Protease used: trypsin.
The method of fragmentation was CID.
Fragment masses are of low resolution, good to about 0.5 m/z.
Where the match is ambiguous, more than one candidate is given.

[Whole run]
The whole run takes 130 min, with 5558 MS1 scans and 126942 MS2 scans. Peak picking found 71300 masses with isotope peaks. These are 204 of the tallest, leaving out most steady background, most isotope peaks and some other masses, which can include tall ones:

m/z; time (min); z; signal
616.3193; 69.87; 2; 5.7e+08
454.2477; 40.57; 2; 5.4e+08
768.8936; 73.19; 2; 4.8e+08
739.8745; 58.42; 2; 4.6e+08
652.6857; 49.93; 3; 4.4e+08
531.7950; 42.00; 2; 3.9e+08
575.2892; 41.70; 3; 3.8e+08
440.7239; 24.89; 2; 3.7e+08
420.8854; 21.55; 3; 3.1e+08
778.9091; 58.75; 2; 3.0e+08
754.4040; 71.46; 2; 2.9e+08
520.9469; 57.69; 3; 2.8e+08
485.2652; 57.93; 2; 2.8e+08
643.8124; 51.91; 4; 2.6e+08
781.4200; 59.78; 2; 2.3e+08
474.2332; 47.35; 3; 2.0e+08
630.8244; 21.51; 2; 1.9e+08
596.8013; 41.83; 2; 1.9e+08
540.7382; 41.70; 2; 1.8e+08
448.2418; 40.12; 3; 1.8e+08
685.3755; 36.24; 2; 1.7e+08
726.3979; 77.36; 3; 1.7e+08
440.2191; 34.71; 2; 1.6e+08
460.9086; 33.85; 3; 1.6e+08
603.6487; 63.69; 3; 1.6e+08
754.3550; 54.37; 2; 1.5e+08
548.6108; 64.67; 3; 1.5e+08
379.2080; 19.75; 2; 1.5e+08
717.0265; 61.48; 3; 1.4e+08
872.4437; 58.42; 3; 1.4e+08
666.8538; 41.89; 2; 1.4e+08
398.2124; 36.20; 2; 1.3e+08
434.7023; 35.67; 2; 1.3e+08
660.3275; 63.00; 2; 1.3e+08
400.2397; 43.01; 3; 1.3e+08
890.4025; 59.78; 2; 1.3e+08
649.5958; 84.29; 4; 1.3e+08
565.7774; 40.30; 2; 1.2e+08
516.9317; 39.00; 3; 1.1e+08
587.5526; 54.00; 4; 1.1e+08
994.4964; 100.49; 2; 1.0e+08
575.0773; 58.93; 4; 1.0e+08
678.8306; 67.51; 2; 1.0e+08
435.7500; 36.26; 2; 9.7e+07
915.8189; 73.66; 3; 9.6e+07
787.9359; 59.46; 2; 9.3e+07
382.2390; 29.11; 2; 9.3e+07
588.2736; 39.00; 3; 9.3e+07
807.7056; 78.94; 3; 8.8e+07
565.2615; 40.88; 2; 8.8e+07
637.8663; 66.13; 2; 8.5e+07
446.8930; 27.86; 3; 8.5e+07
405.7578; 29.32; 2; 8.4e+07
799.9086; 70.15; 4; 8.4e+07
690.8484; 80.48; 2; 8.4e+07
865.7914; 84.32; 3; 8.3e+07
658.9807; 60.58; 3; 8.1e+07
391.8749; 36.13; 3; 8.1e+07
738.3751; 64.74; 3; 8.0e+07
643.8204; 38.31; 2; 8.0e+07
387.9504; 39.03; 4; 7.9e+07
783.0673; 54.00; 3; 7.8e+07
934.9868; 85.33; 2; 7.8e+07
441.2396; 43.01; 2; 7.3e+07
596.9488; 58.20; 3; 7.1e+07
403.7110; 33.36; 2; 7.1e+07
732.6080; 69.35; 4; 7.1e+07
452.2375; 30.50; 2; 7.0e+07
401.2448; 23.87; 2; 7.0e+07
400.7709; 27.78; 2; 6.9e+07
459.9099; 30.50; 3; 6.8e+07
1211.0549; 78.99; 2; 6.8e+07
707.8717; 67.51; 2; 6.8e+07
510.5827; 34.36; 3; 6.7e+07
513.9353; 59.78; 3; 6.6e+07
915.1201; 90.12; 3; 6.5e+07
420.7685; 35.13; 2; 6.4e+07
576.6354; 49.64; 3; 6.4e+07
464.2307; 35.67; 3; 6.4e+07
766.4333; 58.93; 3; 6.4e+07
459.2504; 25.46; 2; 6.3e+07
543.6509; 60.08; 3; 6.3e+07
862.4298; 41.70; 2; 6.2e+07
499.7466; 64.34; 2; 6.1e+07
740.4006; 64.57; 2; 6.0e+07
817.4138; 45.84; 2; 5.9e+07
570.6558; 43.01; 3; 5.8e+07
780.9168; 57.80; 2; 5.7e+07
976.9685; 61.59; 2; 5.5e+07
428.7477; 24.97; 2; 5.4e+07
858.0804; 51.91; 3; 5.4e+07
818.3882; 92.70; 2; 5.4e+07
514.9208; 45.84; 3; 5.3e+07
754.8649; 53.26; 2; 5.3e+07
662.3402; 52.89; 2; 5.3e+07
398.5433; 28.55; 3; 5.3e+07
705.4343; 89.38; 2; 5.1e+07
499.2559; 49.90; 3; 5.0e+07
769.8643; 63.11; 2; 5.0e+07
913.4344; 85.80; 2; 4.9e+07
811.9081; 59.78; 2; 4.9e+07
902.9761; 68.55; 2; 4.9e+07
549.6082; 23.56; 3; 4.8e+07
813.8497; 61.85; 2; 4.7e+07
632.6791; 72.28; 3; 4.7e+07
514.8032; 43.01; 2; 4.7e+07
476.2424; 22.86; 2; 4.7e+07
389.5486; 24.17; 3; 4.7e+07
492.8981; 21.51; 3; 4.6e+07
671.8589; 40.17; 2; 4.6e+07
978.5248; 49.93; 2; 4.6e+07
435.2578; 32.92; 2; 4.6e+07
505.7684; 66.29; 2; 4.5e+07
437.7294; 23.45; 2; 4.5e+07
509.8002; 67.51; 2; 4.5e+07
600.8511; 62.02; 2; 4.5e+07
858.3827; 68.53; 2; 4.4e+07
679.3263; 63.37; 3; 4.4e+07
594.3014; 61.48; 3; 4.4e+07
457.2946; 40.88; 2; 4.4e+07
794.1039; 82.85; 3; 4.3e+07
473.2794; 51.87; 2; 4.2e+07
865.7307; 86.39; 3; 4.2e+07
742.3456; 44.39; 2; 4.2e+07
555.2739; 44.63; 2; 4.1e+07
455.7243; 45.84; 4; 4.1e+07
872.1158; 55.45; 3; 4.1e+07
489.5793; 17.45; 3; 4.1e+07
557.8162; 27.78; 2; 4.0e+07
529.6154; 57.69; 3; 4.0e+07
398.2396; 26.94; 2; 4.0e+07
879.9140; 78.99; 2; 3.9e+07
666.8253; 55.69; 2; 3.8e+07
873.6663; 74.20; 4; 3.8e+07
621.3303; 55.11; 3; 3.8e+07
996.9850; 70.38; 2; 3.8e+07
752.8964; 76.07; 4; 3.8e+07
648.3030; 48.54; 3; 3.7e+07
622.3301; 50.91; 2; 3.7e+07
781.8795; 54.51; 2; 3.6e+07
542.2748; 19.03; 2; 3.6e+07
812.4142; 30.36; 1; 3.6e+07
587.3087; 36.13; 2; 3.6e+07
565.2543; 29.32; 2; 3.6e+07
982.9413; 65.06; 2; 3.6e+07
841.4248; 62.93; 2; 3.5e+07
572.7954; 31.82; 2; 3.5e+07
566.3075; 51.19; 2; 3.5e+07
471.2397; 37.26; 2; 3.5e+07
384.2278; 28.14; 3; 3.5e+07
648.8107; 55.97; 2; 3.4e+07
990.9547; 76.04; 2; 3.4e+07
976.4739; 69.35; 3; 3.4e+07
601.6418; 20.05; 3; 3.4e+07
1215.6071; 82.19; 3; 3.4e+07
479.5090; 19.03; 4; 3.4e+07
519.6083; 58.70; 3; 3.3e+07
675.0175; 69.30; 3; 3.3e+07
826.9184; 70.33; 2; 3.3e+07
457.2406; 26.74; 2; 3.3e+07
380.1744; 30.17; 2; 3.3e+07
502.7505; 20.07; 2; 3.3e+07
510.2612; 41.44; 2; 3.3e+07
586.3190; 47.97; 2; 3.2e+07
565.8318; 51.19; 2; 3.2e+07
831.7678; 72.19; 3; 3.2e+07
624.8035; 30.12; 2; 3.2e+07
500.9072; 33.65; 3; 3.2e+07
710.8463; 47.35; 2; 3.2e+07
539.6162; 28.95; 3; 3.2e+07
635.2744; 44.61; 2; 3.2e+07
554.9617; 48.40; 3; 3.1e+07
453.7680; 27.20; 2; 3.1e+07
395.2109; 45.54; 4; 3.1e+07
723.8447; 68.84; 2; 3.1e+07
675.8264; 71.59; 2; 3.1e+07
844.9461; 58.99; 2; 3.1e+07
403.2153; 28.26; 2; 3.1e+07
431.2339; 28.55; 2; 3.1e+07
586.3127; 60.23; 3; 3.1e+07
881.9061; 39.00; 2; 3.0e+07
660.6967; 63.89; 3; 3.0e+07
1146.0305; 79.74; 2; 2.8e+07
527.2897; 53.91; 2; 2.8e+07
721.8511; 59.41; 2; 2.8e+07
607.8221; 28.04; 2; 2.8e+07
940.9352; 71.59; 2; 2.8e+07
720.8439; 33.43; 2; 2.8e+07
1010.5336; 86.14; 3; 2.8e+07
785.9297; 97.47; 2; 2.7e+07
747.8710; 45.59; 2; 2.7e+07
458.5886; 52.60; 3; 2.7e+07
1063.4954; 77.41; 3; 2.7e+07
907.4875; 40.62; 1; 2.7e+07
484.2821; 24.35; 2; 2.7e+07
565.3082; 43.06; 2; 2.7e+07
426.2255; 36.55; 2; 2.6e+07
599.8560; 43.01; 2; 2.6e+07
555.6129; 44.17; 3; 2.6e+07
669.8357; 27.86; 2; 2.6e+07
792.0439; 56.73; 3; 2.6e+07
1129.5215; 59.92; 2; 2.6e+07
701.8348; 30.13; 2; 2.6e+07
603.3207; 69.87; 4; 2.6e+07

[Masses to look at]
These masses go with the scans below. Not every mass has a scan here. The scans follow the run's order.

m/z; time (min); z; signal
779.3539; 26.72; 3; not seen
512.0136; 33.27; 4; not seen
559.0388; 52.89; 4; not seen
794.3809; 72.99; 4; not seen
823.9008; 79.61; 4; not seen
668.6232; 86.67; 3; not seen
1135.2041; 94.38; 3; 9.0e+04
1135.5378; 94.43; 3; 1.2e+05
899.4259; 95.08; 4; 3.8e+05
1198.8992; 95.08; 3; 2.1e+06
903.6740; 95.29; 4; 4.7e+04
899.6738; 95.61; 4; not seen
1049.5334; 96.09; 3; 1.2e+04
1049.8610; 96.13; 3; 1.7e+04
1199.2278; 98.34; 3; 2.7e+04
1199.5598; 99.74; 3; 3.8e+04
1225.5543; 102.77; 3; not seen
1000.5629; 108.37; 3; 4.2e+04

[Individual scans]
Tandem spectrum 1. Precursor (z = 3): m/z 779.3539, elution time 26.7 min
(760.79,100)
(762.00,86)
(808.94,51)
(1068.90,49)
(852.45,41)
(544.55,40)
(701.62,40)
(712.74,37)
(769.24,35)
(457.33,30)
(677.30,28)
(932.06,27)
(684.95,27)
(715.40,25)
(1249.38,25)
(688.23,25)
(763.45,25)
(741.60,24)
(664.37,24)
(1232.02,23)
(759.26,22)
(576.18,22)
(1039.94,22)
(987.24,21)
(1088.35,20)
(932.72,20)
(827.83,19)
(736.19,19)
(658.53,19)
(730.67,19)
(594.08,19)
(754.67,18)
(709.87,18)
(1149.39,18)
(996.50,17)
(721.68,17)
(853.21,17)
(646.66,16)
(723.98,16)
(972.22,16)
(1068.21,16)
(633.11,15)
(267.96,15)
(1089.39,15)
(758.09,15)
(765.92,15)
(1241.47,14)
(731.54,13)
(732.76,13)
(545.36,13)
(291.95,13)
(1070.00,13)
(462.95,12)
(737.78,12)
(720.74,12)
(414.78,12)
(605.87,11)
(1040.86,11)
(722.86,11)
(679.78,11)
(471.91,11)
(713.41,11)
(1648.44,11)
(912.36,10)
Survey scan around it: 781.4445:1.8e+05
ID: AEGSQC(+57.02)SSENVVPSTDKPNSSR
Match probability: 90%
Interpreted peaks:
* 633.11 = b6
* 664.37 = b13-H2O++
* 688.23 = y6
* 712.74 = y20+++
* 808.94 = y15++
* 852.45 = y16++
* 932.72 = y17++
* 996.50 = y18++
* 1039.94 = y19++
* 1068.90 = y20++
* 1088.35 = y10
* 1089.39 = y10 isotope
* 1149.39 = b11

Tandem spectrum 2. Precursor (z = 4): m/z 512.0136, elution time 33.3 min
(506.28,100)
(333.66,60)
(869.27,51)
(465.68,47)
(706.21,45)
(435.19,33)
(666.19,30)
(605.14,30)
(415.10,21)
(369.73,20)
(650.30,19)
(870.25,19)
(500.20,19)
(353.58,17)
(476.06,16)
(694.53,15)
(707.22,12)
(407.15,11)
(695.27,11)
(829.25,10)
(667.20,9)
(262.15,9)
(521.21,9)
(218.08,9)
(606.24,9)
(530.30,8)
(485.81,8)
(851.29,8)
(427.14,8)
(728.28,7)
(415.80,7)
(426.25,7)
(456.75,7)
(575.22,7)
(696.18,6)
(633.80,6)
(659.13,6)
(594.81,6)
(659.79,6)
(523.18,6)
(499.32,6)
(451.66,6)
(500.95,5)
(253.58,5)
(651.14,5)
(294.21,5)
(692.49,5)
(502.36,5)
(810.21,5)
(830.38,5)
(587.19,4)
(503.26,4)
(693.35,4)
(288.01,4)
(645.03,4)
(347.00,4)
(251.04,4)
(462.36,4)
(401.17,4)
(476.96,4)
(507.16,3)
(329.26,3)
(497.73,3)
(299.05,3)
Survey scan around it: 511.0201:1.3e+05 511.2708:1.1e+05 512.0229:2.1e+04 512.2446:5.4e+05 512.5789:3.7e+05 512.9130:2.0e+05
ID: AC(+57.02)LWGTGC(+57.02)VAGVLLQPSGAK
Match probability: 90%
Interpreted peaks:
* 218.08 = y2
* 407.15 = y8++
* 521.21 = y11++
* 587.19 = y6
* 650.30 = y13++
* 728.28 = b7-H2O

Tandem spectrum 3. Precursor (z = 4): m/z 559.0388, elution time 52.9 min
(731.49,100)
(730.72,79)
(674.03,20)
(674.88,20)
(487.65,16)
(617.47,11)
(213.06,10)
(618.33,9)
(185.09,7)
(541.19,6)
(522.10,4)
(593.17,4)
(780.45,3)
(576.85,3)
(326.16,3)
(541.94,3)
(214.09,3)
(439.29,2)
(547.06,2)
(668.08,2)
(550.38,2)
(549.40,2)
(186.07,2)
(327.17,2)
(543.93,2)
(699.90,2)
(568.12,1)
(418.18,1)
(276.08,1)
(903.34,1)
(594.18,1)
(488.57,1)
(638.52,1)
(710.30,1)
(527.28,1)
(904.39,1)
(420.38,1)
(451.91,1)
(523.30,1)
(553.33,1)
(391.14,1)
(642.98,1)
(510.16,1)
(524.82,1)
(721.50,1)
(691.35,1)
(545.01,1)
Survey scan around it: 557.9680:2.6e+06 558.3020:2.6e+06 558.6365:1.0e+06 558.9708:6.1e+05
ID: C(+57.02)AAQLASALEHIHSHGLVYR
Match probability: 90%
Interpreted peaks:
* 487.65 = y12+++
* 541.19 = y9++
* 576.85 = b11++
* 730.72 = y12++

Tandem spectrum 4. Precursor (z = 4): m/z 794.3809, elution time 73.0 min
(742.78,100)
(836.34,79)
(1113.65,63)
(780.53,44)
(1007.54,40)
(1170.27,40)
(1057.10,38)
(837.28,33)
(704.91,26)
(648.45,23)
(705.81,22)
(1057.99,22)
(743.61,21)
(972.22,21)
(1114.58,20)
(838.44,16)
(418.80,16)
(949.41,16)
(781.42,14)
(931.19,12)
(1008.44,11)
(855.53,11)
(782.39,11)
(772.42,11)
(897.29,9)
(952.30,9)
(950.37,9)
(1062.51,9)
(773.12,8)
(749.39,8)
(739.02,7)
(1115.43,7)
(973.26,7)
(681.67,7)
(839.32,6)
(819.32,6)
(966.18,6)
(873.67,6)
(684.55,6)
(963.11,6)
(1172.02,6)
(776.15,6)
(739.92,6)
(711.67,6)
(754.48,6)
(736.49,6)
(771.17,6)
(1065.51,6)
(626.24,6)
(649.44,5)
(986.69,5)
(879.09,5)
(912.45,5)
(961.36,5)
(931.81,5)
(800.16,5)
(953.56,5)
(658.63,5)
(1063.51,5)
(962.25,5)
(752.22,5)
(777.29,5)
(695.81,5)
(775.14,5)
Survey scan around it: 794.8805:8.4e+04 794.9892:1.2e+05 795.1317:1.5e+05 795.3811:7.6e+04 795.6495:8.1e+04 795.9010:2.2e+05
ID: DCFIVYQGHHGDVGAPMADVILPGAAYTEK
Match probability: 90%
Interpreted peaks:
* 418.80 = y8++
* 742.78 = b21+++
* 780.53 = b22+++
* 836.34 = y8
* 837.28 = y8 isotope
* 855.53 = b25+++
* 949.41 = y9
* 950.37 = y9 isotope
* 1007.54 = b19++
* 1062.51 = y10
* 1113.65 = b21++
* 1170.27 = b22++

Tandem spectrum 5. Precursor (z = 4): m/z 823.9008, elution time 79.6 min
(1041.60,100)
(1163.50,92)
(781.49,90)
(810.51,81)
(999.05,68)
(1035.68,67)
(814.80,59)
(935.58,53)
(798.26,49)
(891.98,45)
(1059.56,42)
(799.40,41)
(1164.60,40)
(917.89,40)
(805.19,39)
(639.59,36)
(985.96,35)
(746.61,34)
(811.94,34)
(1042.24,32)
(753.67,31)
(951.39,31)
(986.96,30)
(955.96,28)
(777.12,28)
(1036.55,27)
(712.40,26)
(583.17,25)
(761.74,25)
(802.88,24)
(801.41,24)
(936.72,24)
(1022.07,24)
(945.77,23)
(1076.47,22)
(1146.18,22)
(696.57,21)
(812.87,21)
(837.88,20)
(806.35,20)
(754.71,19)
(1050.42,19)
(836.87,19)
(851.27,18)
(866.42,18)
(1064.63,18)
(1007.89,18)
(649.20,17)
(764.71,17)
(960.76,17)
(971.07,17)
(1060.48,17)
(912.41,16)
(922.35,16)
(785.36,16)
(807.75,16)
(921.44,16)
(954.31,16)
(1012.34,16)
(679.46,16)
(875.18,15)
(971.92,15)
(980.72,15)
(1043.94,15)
ID: AVQEIHPGDEVFTSYIDLLYPTEDRNDR
Match probability: 99%
Interpreted peaks:
* 696.57 = y11++
* 712.40 = b13++
* 891.98 = y14++
* 935.58 = y15++
* 951.39 = b17++
* 985.96 = y16++
* 999.05 = y25+++ or b18-H2O++
* 1041.60 = y26+++
* 1059.56 = y17++
* 1064.63 = b19++
* 1076.47 = b10
* 1146.18 = b20++

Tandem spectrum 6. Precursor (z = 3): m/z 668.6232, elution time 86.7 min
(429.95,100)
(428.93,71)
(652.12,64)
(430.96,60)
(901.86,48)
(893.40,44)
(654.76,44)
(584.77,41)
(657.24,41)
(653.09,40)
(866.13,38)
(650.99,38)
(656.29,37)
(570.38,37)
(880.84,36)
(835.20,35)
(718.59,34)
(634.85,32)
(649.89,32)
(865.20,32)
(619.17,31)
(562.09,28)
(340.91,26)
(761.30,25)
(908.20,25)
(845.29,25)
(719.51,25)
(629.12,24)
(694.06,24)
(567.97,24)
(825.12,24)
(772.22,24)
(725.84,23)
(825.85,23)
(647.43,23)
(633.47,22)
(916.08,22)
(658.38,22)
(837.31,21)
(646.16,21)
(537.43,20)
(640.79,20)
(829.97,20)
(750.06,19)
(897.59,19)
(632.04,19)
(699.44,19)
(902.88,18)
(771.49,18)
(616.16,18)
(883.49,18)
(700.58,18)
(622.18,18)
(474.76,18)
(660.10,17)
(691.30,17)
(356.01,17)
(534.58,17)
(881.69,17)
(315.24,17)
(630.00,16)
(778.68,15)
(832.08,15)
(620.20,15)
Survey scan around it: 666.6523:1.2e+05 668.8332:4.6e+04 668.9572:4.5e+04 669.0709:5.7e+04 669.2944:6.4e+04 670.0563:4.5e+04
ID: DDDPYC(+57.02)VAC(+57.02)FGELFAPK
Match probability: 90%
Interpreted peaks:
* 315.24 = y3
* 534.58 = y9++
* 570.38 = y10++
* 622.18 = b10++
* 650.99 = b11++
* 761.30 = y7
* 829.97 = y14++
* 845.29 = b14++
* 865.20 = b7
* 880.84 = b15++

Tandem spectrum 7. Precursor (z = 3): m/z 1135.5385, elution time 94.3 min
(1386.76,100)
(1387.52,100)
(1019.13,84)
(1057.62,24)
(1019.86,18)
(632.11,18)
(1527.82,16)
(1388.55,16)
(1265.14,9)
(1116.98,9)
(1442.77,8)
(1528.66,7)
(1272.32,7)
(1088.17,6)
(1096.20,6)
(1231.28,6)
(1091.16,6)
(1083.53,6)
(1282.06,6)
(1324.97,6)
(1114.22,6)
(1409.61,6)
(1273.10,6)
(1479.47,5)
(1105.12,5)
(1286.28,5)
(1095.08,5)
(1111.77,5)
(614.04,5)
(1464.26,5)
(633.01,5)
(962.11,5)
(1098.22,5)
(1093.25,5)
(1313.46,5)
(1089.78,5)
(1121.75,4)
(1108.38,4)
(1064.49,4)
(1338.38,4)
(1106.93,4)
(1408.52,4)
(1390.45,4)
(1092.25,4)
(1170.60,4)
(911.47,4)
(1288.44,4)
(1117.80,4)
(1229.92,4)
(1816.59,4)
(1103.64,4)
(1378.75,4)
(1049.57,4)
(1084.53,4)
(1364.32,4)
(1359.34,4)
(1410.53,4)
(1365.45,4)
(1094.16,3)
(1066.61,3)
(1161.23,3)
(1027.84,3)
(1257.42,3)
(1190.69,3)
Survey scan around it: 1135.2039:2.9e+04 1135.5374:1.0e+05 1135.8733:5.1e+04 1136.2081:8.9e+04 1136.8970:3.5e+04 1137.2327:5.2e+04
ID: FSDPGQPMSFVLEFHFEPNDYFTNPVLTK with an M+1 precursor
Match probability: 50%
Interpreted peaks:
* 632.11 = b6
* 633.01 = b6 isotope
* 911.47 = y15++
* 1019.13 = y26+++
* 1049.57 = y17++
* 1057.62 = y27+++
* 1064.49 = y9-H2O
* 1338.38 = y22++
* 1386.76 = y23++
* 1479.47 = y25++
* 1527.82 = y26++

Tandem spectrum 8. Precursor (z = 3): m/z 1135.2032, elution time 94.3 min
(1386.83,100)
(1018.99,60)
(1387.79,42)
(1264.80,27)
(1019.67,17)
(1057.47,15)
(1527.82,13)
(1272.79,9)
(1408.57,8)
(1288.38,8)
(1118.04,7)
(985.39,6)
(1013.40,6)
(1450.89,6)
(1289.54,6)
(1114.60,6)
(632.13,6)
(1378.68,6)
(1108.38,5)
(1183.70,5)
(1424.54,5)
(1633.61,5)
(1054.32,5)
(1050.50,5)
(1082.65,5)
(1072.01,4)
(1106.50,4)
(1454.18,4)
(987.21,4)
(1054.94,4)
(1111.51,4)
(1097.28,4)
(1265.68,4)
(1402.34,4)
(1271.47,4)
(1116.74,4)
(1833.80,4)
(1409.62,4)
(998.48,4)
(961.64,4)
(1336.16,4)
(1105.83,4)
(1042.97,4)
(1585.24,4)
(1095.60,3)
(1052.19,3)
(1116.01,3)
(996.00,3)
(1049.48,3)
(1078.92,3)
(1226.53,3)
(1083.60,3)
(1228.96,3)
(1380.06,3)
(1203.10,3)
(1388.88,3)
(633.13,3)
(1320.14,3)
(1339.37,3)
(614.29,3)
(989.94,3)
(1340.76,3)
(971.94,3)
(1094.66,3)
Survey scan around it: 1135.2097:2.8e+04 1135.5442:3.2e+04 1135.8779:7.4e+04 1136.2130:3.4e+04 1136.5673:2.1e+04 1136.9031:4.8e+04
ID: FSDPGQPMSFVLEFHFEPNDYFTNPVLTK
Match probability: 90%
Interpreted peaks:
* 632.13 = b6
* 633.13 = b6 isotope
* 998.48 = b17++
* 1018.99 = y26+++
* 1049.48 = y17++
* 1057.47 = y27+++
* 1082.65 = y9
* 1083.60 = y9 isotope
* 1228.96 = y20++
* 1272.79 = y21++
* 1386.83 = y23++
* 1408.57 = y12
* 1409.62 = y12 isotope
* 1450.89 = y24++
* 1527.82 = y26++
* 1585.24 = y27++

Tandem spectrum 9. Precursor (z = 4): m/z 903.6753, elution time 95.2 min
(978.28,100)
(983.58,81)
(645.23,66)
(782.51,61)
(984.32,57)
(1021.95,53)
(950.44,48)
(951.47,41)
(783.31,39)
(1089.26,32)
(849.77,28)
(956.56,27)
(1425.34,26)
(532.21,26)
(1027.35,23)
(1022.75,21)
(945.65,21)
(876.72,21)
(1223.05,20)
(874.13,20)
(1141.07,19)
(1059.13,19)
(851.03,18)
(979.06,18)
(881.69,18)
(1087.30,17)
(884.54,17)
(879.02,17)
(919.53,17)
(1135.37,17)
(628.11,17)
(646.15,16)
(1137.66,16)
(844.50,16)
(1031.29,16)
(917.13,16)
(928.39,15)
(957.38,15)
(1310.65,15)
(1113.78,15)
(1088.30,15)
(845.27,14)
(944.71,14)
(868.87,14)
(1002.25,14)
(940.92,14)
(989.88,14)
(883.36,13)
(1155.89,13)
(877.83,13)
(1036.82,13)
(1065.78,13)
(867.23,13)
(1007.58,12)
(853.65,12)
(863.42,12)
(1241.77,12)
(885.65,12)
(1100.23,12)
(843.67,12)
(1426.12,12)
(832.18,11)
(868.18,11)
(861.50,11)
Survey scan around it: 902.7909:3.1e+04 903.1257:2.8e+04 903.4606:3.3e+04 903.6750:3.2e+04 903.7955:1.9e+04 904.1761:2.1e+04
ID: AGAEGSSNVFSM(+15.99)FDQTQIQEFKEAFTVIDQNR with an M+1 precursor
Match probability: 45%
Runners-up: AGAEGSSNVFSM(+15.99)FDQ(+0.98)TQIQEFKEAFTVIDQNR 5%
Interpreted peaks (top candidate):
* 532.21 = y4
* 645.23 = y5
* 646.15 = y5 isotope
* 919.53 = y15++
* 983.58 = y16++
* 1007.58 = b11
* 1155.89 = y19++ or y30-H2O+++
* 1425.34 = b26-H2O++

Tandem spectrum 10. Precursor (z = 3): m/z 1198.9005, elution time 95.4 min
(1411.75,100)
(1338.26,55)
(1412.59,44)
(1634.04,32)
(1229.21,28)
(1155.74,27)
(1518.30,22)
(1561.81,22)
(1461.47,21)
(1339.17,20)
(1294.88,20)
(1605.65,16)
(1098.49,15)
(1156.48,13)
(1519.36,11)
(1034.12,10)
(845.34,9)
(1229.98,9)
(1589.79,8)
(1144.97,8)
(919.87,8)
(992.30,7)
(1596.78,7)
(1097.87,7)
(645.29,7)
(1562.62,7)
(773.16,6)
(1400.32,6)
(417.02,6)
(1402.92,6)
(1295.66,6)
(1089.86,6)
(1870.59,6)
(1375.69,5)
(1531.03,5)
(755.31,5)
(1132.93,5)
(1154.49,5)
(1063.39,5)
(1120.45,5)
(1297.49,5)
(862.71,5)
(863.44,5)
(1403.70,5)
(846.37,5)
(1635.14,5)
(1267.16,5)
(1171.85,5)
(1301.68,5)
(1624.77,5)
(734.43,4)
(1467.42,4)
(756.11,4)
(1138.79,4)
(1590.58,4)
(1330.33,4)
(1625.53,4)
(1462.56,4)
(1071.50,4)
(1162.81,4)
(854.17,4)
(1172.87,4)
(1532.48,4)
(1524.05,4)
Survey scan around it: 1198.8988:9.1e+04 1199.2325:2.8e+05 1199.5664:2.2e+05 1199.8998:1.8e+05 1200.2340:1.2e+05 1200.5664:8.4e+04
ID: AGAEGSSNVFSMFDQTQIQEFKEAFTVIDQNR
Match probability: 99%
Interpreted peaks:
* 417.02 = y3
* 645.29 = y5
* 734.43 = y12++
* 755.31 = b9-H2O
* 773.16 = b9
* 845.34 = y7
* 846.37 = y7 isotope
* 992.30 = y8
* 1034.12 = y17++
* 1063.39 = y9
* 1098.49 = y18++
* 1120.45 = b12-H2O
* 1155.74 = y19++
* 1156.48 = y30+++
* 1229.21 = y20++
* 1294.88 = y21++
* 1338.26 = y22++
* 1375.69 = b25++
* 1400.32 = b14
* 1411.75 = y23++
* 1461.47 = y24++
* 1518.30 = y25++
* 1532.48 = b28++
* 1561.81 = y26++
* 1589.79 = b29++
* 1596.78 = y13
* 1605.65 = y27++
* 1624.77 = y28-H2O++
* 1634.04 = y28++
* 1870.59 = b18

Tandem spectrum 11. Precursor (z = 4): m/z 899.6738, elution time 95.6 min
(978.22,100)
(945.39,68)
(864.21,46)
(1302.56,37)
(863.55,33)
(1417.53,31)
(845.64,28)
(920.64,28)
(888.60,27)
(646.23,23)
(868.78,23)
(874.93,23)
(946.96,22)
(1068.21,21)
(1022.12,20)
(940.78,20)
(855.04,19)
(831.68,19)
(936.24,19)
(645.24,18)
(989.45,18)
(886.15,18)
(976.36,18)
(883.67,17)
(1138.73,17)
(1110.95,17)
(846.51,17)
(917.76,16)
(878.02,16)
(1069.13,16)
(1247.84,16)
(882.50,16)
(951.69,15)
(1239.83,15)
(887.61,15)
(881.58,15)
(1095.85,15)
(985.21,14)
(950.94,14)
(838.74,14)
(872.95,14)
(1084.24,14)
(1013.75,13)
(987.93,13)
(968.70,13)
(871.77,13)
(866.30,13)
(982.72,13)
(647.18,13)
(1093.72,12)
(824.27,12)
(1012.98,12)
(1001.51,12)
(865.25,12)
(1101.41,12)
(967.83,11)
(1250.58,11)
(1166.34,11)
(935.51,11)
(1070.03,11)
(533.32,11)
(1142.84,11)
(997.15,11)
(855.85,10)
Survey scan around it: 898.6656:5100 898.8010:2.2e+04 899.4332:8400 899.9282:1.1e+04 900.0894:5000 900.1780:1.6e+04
ID: no confident match

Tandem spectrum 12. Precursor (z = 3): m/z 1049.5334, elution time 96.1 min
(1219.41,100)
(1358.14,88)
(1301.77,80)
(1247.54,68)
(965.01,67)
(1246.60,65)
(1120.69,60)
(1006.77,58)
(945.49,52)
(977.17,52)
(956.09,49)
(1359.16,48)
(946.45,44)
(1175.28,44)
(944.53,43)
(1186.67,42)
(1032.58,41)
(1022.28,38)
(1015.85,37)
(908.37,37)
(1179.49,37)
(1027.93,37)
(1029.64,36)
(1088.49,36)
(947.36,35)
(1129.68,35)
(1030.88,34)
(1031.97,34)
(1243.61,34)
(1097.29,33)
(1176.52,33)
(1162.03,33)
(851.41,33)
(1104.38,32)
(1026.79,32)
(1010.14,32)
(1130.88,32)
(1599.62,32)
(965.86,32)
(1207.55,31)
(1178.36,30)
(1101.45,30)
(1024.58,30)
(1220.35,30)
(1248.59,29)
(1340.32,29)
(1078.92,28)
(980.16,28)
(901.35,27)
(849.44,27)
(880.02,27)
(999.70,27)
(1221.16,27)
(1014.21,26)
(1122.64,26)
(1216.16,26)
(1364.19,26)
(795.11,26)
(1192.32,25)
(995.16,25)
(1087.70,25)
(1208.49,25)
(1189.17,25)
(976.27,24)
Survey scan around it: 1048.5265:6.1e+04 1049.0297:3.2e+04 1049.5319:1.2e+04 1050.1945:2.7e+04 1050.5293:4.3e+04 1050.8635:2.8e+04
ID: FDGILGMGYPHISVNNVLPVFDNLMQQK
Match probability: 90%
Interpreted peaks:
* 880.02 = y15++
* 908.37 = b17++
* 980.16 = y17++
* 1097.29 = y19++
* 1122.64 = y9
* 1207.55 = y21++
* 1219.41 = y10
* 1220.35 = y10 isotope
* 1358.14 = y24++

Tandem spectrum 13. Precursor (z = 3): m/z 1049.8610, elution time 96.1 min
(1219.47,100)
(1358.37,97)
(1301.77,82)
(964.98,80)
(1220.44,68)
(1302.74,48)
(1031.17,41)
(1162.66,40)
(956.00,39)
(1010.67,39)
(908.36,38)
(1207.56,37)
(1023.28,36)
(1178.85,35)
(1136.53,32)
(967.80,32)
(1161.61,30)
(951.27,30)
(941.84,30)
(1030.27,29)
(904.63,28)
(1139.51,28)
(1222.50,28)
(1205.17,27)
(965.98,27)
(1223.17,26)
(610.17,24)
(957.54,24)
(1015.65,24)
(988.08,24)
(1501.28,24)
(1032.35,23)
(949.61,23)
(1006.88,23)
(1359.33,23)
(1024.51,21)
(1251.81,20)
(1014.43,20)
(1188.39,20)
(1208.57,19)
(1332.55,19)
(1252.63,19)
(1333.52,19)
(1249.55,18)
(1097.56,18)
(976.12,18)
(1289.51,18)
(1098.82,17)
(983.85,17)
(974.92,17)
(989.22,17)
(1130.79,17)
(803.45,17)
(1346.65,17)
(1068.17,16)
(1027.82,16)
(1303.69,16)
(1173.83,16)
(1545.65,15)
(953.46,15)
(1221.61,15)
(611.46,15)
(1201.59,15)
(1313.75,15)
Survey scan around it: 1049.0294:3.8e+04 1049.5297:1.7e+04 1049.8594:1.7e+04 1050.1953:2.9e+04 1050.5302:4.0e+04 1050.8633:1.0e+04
ID: FDGILGMGYPHISVN(+0.98)NVLPVFDNLMQQK
Match probability: 45%
Runners-up: FDGILGMGYPHISVNN(+0.98)VLPVFDNLMQQK 20%
Interpreted peaks (top candidate):
* 610.17 = y10++
* 908.36 = b17++
* 956.00 = b18-H2O++
* 964.98 = b18++
* 1023.28 = y8
* 1097.56 = y19++
* 1136.53 = b21++
* 1178.85 = y20++
* 1188.39 = b11
* 1201.59 = y10-H2O
* 1207.56 = y21++
* 1219.47 = y10
* 1220.44 = y10 isotope
* 1301.77 = y23++
* 1332.55 = y11
* 1333.52 = y11 isotope
* 1358.37 = y24++
* 1545.65 = y13

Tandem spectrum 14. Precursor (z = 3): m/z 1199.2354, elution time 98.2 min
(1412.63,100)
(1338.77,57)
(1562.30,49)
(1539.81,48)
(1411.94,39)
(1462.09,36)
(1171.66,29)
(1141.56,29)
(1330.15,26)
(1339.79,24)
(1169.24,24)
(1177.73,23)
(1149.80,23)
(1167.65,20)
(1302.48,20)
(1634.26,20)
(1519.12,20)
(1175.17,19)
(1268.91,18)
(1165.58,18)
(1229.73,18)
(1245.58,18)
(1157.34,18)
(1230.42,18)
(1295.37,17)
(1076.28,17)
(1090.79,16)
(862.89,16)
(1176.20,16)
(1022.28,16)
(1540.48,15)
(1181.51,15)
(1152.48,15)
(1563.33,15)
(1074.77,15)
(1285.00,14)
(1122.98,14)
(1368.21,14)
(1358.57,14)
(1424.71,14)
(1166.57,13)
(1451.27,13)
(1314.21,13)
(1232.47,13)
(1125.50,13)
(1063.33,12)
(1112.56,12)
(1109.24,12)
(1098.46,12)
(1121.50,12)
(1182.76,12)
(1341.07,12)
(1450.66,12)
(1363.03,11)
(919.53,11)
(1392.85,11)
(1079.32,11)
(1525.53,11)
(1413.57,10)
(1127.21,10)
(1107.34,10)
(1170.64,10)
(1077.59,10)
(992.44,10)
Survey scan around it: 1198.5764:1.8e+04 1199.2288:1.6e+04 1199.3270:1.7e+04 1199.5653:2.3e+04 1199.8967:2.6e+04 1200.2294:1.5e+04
ID: AGAEGSSNVFSMFDQTQ(+0.98)IQEFKEAFTVIDQNR
Match probability: 50%
Runners-up: AGAEGSSNVFSMFDQ(+0.98)TQIQEFKEAFTVIDQNR 35%
Interpreted peaks (top candidate):
* 992.44 = y8
* 1098.46 = y18++
* 1121.50 = b12-NH3
* 1229.73 = y20++
* 1295.37 = y21++
* 1338.77 = y22++
* 1412.63 = y23++
* 1462.09 = y24++
* 1562.30 = y26++
* 1634.26 = y28++

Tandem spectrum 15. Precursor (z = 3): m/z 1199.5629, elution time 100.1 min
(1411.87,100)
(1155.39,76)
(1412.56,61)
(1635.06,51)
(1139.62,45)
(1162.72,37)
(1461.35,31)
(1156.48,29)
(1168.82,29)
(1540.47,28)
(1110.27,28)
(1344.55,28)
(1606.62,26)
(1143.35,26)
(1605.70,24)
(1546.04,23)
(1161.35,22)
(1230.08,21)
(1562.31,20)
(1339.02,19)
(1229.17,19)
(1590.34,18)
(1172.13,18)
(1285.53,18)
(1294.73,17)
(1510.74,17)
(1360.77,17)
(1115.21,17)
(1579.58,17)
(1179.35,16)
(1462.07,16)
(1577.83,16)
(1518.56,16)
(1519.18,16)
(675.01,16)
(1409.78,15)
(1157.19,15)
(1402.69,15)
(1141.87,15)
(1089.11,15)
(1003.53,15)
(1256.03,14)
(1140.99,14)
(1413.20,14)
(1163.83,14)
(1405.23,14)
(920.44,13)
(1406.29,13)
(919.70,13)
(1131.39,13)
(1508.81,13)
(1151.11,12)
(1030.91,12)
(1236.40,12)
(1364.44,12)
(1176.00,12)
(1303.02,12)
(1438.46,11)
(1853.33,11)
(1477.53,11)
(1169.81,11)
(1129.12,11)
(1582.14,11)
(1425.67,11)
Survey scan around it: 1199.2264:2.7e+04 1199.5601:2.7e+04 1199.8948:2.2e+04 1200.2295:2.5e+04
ID: AGAEGSSN(+0.98)VFSMFDQTQIQEFKEAFTVIDQNR with an M+1 precursor
Match probability: 45%
Interpreted peaks:
* 919.70 = y15++
* 1139.62 = b12
* 1155.39 = y19++
* 1229.17 = y20++
* 1294.73 = y21++
* 1303.02 = b24++
* 1411.87 = y23++
* 1461.35 = y24++
* 1519.18 = y25++
* 1562.31 = y26++
* 1590.34 = b29++
* 1605.70 = y27++

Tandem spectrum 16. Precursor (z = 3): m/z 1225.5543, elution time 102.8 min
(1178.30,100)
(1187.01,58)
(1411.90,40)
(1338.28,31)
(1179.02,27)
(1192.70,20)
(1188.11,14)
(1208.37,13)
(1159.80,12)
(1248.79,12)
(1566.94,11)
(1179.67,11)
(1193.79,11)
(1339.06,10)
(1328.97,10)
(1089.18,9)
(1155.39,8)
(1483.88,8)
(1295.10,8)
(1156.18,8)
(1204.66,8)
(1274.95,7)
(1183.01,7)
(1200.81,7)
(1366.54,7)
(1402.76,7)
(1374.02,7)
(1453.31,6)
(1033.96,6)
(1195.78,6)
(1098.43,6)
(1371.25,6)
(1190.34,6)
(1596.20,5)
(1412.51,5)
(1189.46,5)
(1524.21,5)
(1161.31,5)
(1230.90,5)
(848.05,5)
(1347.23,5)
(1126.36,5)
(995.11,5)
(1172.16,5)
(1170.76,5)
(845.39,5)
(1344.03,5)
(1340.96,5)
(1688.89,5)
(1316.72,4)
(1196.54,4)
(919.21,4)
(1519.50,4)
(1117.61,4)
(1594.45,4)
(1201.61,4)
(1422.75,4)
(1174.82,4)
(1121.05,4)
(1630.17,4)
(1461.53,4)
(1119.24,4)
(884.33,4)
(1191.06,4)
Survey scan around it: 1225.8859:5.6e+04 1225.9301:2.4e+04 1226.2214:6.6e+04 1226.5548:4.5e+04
ID: AGAEGS(+79.97)SNVFSMFDQTQIQEFKEAFTVIDQNR
Match probability: 40%
Runners-up: AGAEGSS(+79.97)NVFSMFDQTQIQEFKEAFTVIDQNR 40%
Interpreted peaks (top candidate):
* 845.39 = y7
* 1089.18 = y18-H2O++
* 1155.39 = y19++
* 1178.30 = b21++
* 1192.70 = y10
* 1193.79 = y10 isotope
* 1338.28 = y22++
* 1366.54 = b25-H3PO4++
* 1411.90 = y23++

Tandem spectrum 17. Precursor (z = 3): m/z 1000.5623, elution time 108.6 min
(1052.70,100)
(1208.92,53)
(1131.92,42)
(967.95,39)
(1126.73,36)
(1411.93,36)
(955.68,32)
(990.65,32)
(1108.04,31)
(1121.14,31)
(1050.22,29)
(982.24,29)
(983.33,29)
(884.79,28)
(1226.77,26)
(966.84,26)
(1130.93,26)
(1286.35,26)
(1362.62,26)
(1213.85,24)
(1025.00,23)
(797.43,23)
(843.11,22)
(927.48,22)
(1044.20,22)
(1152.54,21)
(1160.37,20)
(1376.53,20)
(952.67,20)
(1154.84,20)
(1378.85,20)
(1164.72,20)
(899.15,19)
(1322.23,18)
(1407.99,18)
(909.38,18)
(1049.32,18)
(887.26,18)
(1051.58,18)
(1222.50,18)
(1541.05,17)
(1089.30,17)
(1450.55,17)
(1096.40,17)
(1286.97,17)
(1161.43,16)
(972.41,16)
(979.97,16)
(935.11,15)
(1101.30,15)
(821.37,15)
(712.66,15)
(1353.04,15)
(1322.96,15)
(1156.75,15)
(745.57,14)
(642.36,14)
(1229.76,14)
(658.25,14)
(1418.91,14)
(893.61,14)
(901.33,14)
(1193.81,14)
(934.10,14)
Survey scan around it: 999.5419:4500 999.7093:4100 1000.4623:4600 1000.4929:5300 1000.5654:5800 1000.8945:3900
ID: unidentified

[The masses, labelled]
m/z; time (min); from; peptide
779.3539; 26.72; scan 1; AEGSQC(+57.02)SSENVVPSTDKPNSSR
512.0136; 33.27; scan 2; AC(+57.02)LWGTGC(+57.02)VAGVLLQPSGAK
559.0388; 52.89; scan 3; C(+57.02)AAQLASALEHIHSHGLVYR
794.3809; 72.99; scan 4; DCFIVYQGHHGDVGAPMADVILPGAAYTEK
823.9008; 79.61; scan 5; AVQEIHPGDEVFTSYIDLLYPTEDRNDR
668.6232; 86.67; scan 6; DDDPYC(+57.02)VAC(+57.02)FGELFAPK
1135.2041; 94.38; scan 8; FSDPGQPMSFVLEFHFEPNDYFTNPVLTK
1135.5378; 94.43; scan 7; FSDPGQPMSFVLEFHFEPNDYFTNPVLTK with an M+1 precursor (only a guess)
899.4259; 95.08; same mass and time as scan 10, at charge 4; AGAEGSSNVFSMFDQTQIQEFKEAFTVIDQNR
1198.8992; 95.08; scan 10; AGAEGSSNVFSMFDQTQIQEFKEAFTVIDQNR
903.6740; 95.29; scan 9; AGAEGSSNVFSM(+15.99)FDQTQIQEFKEAFTVIDQNR with an M+1 precursor (only a guess)
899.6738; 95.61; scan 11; unlabelled
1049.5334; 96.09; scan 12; FDGILGMGYPHISVNNVLPVFDNLMQQK
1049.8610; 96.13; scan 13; FDGILGMGYPHISVN(+0.98)NVLPVFDNLMQQK (only a guess)
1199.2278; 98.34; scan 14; AGAEGSSNVFSMFDQTQ(+0.98)IQEFKEAFTVIDQNR (site uncertain)
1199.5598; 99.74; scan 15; AGAEGSSN(+0.98)VFSMFDQTQIQEFKEAFTVIDQNR with an M+1 precursor (only a guess)
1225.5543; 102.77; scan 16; AGAEGS(+79.97)SNVFSMFDQTQIQEFKEAFTVIDQNR (only a guess)
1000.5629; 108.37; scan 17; unlabelled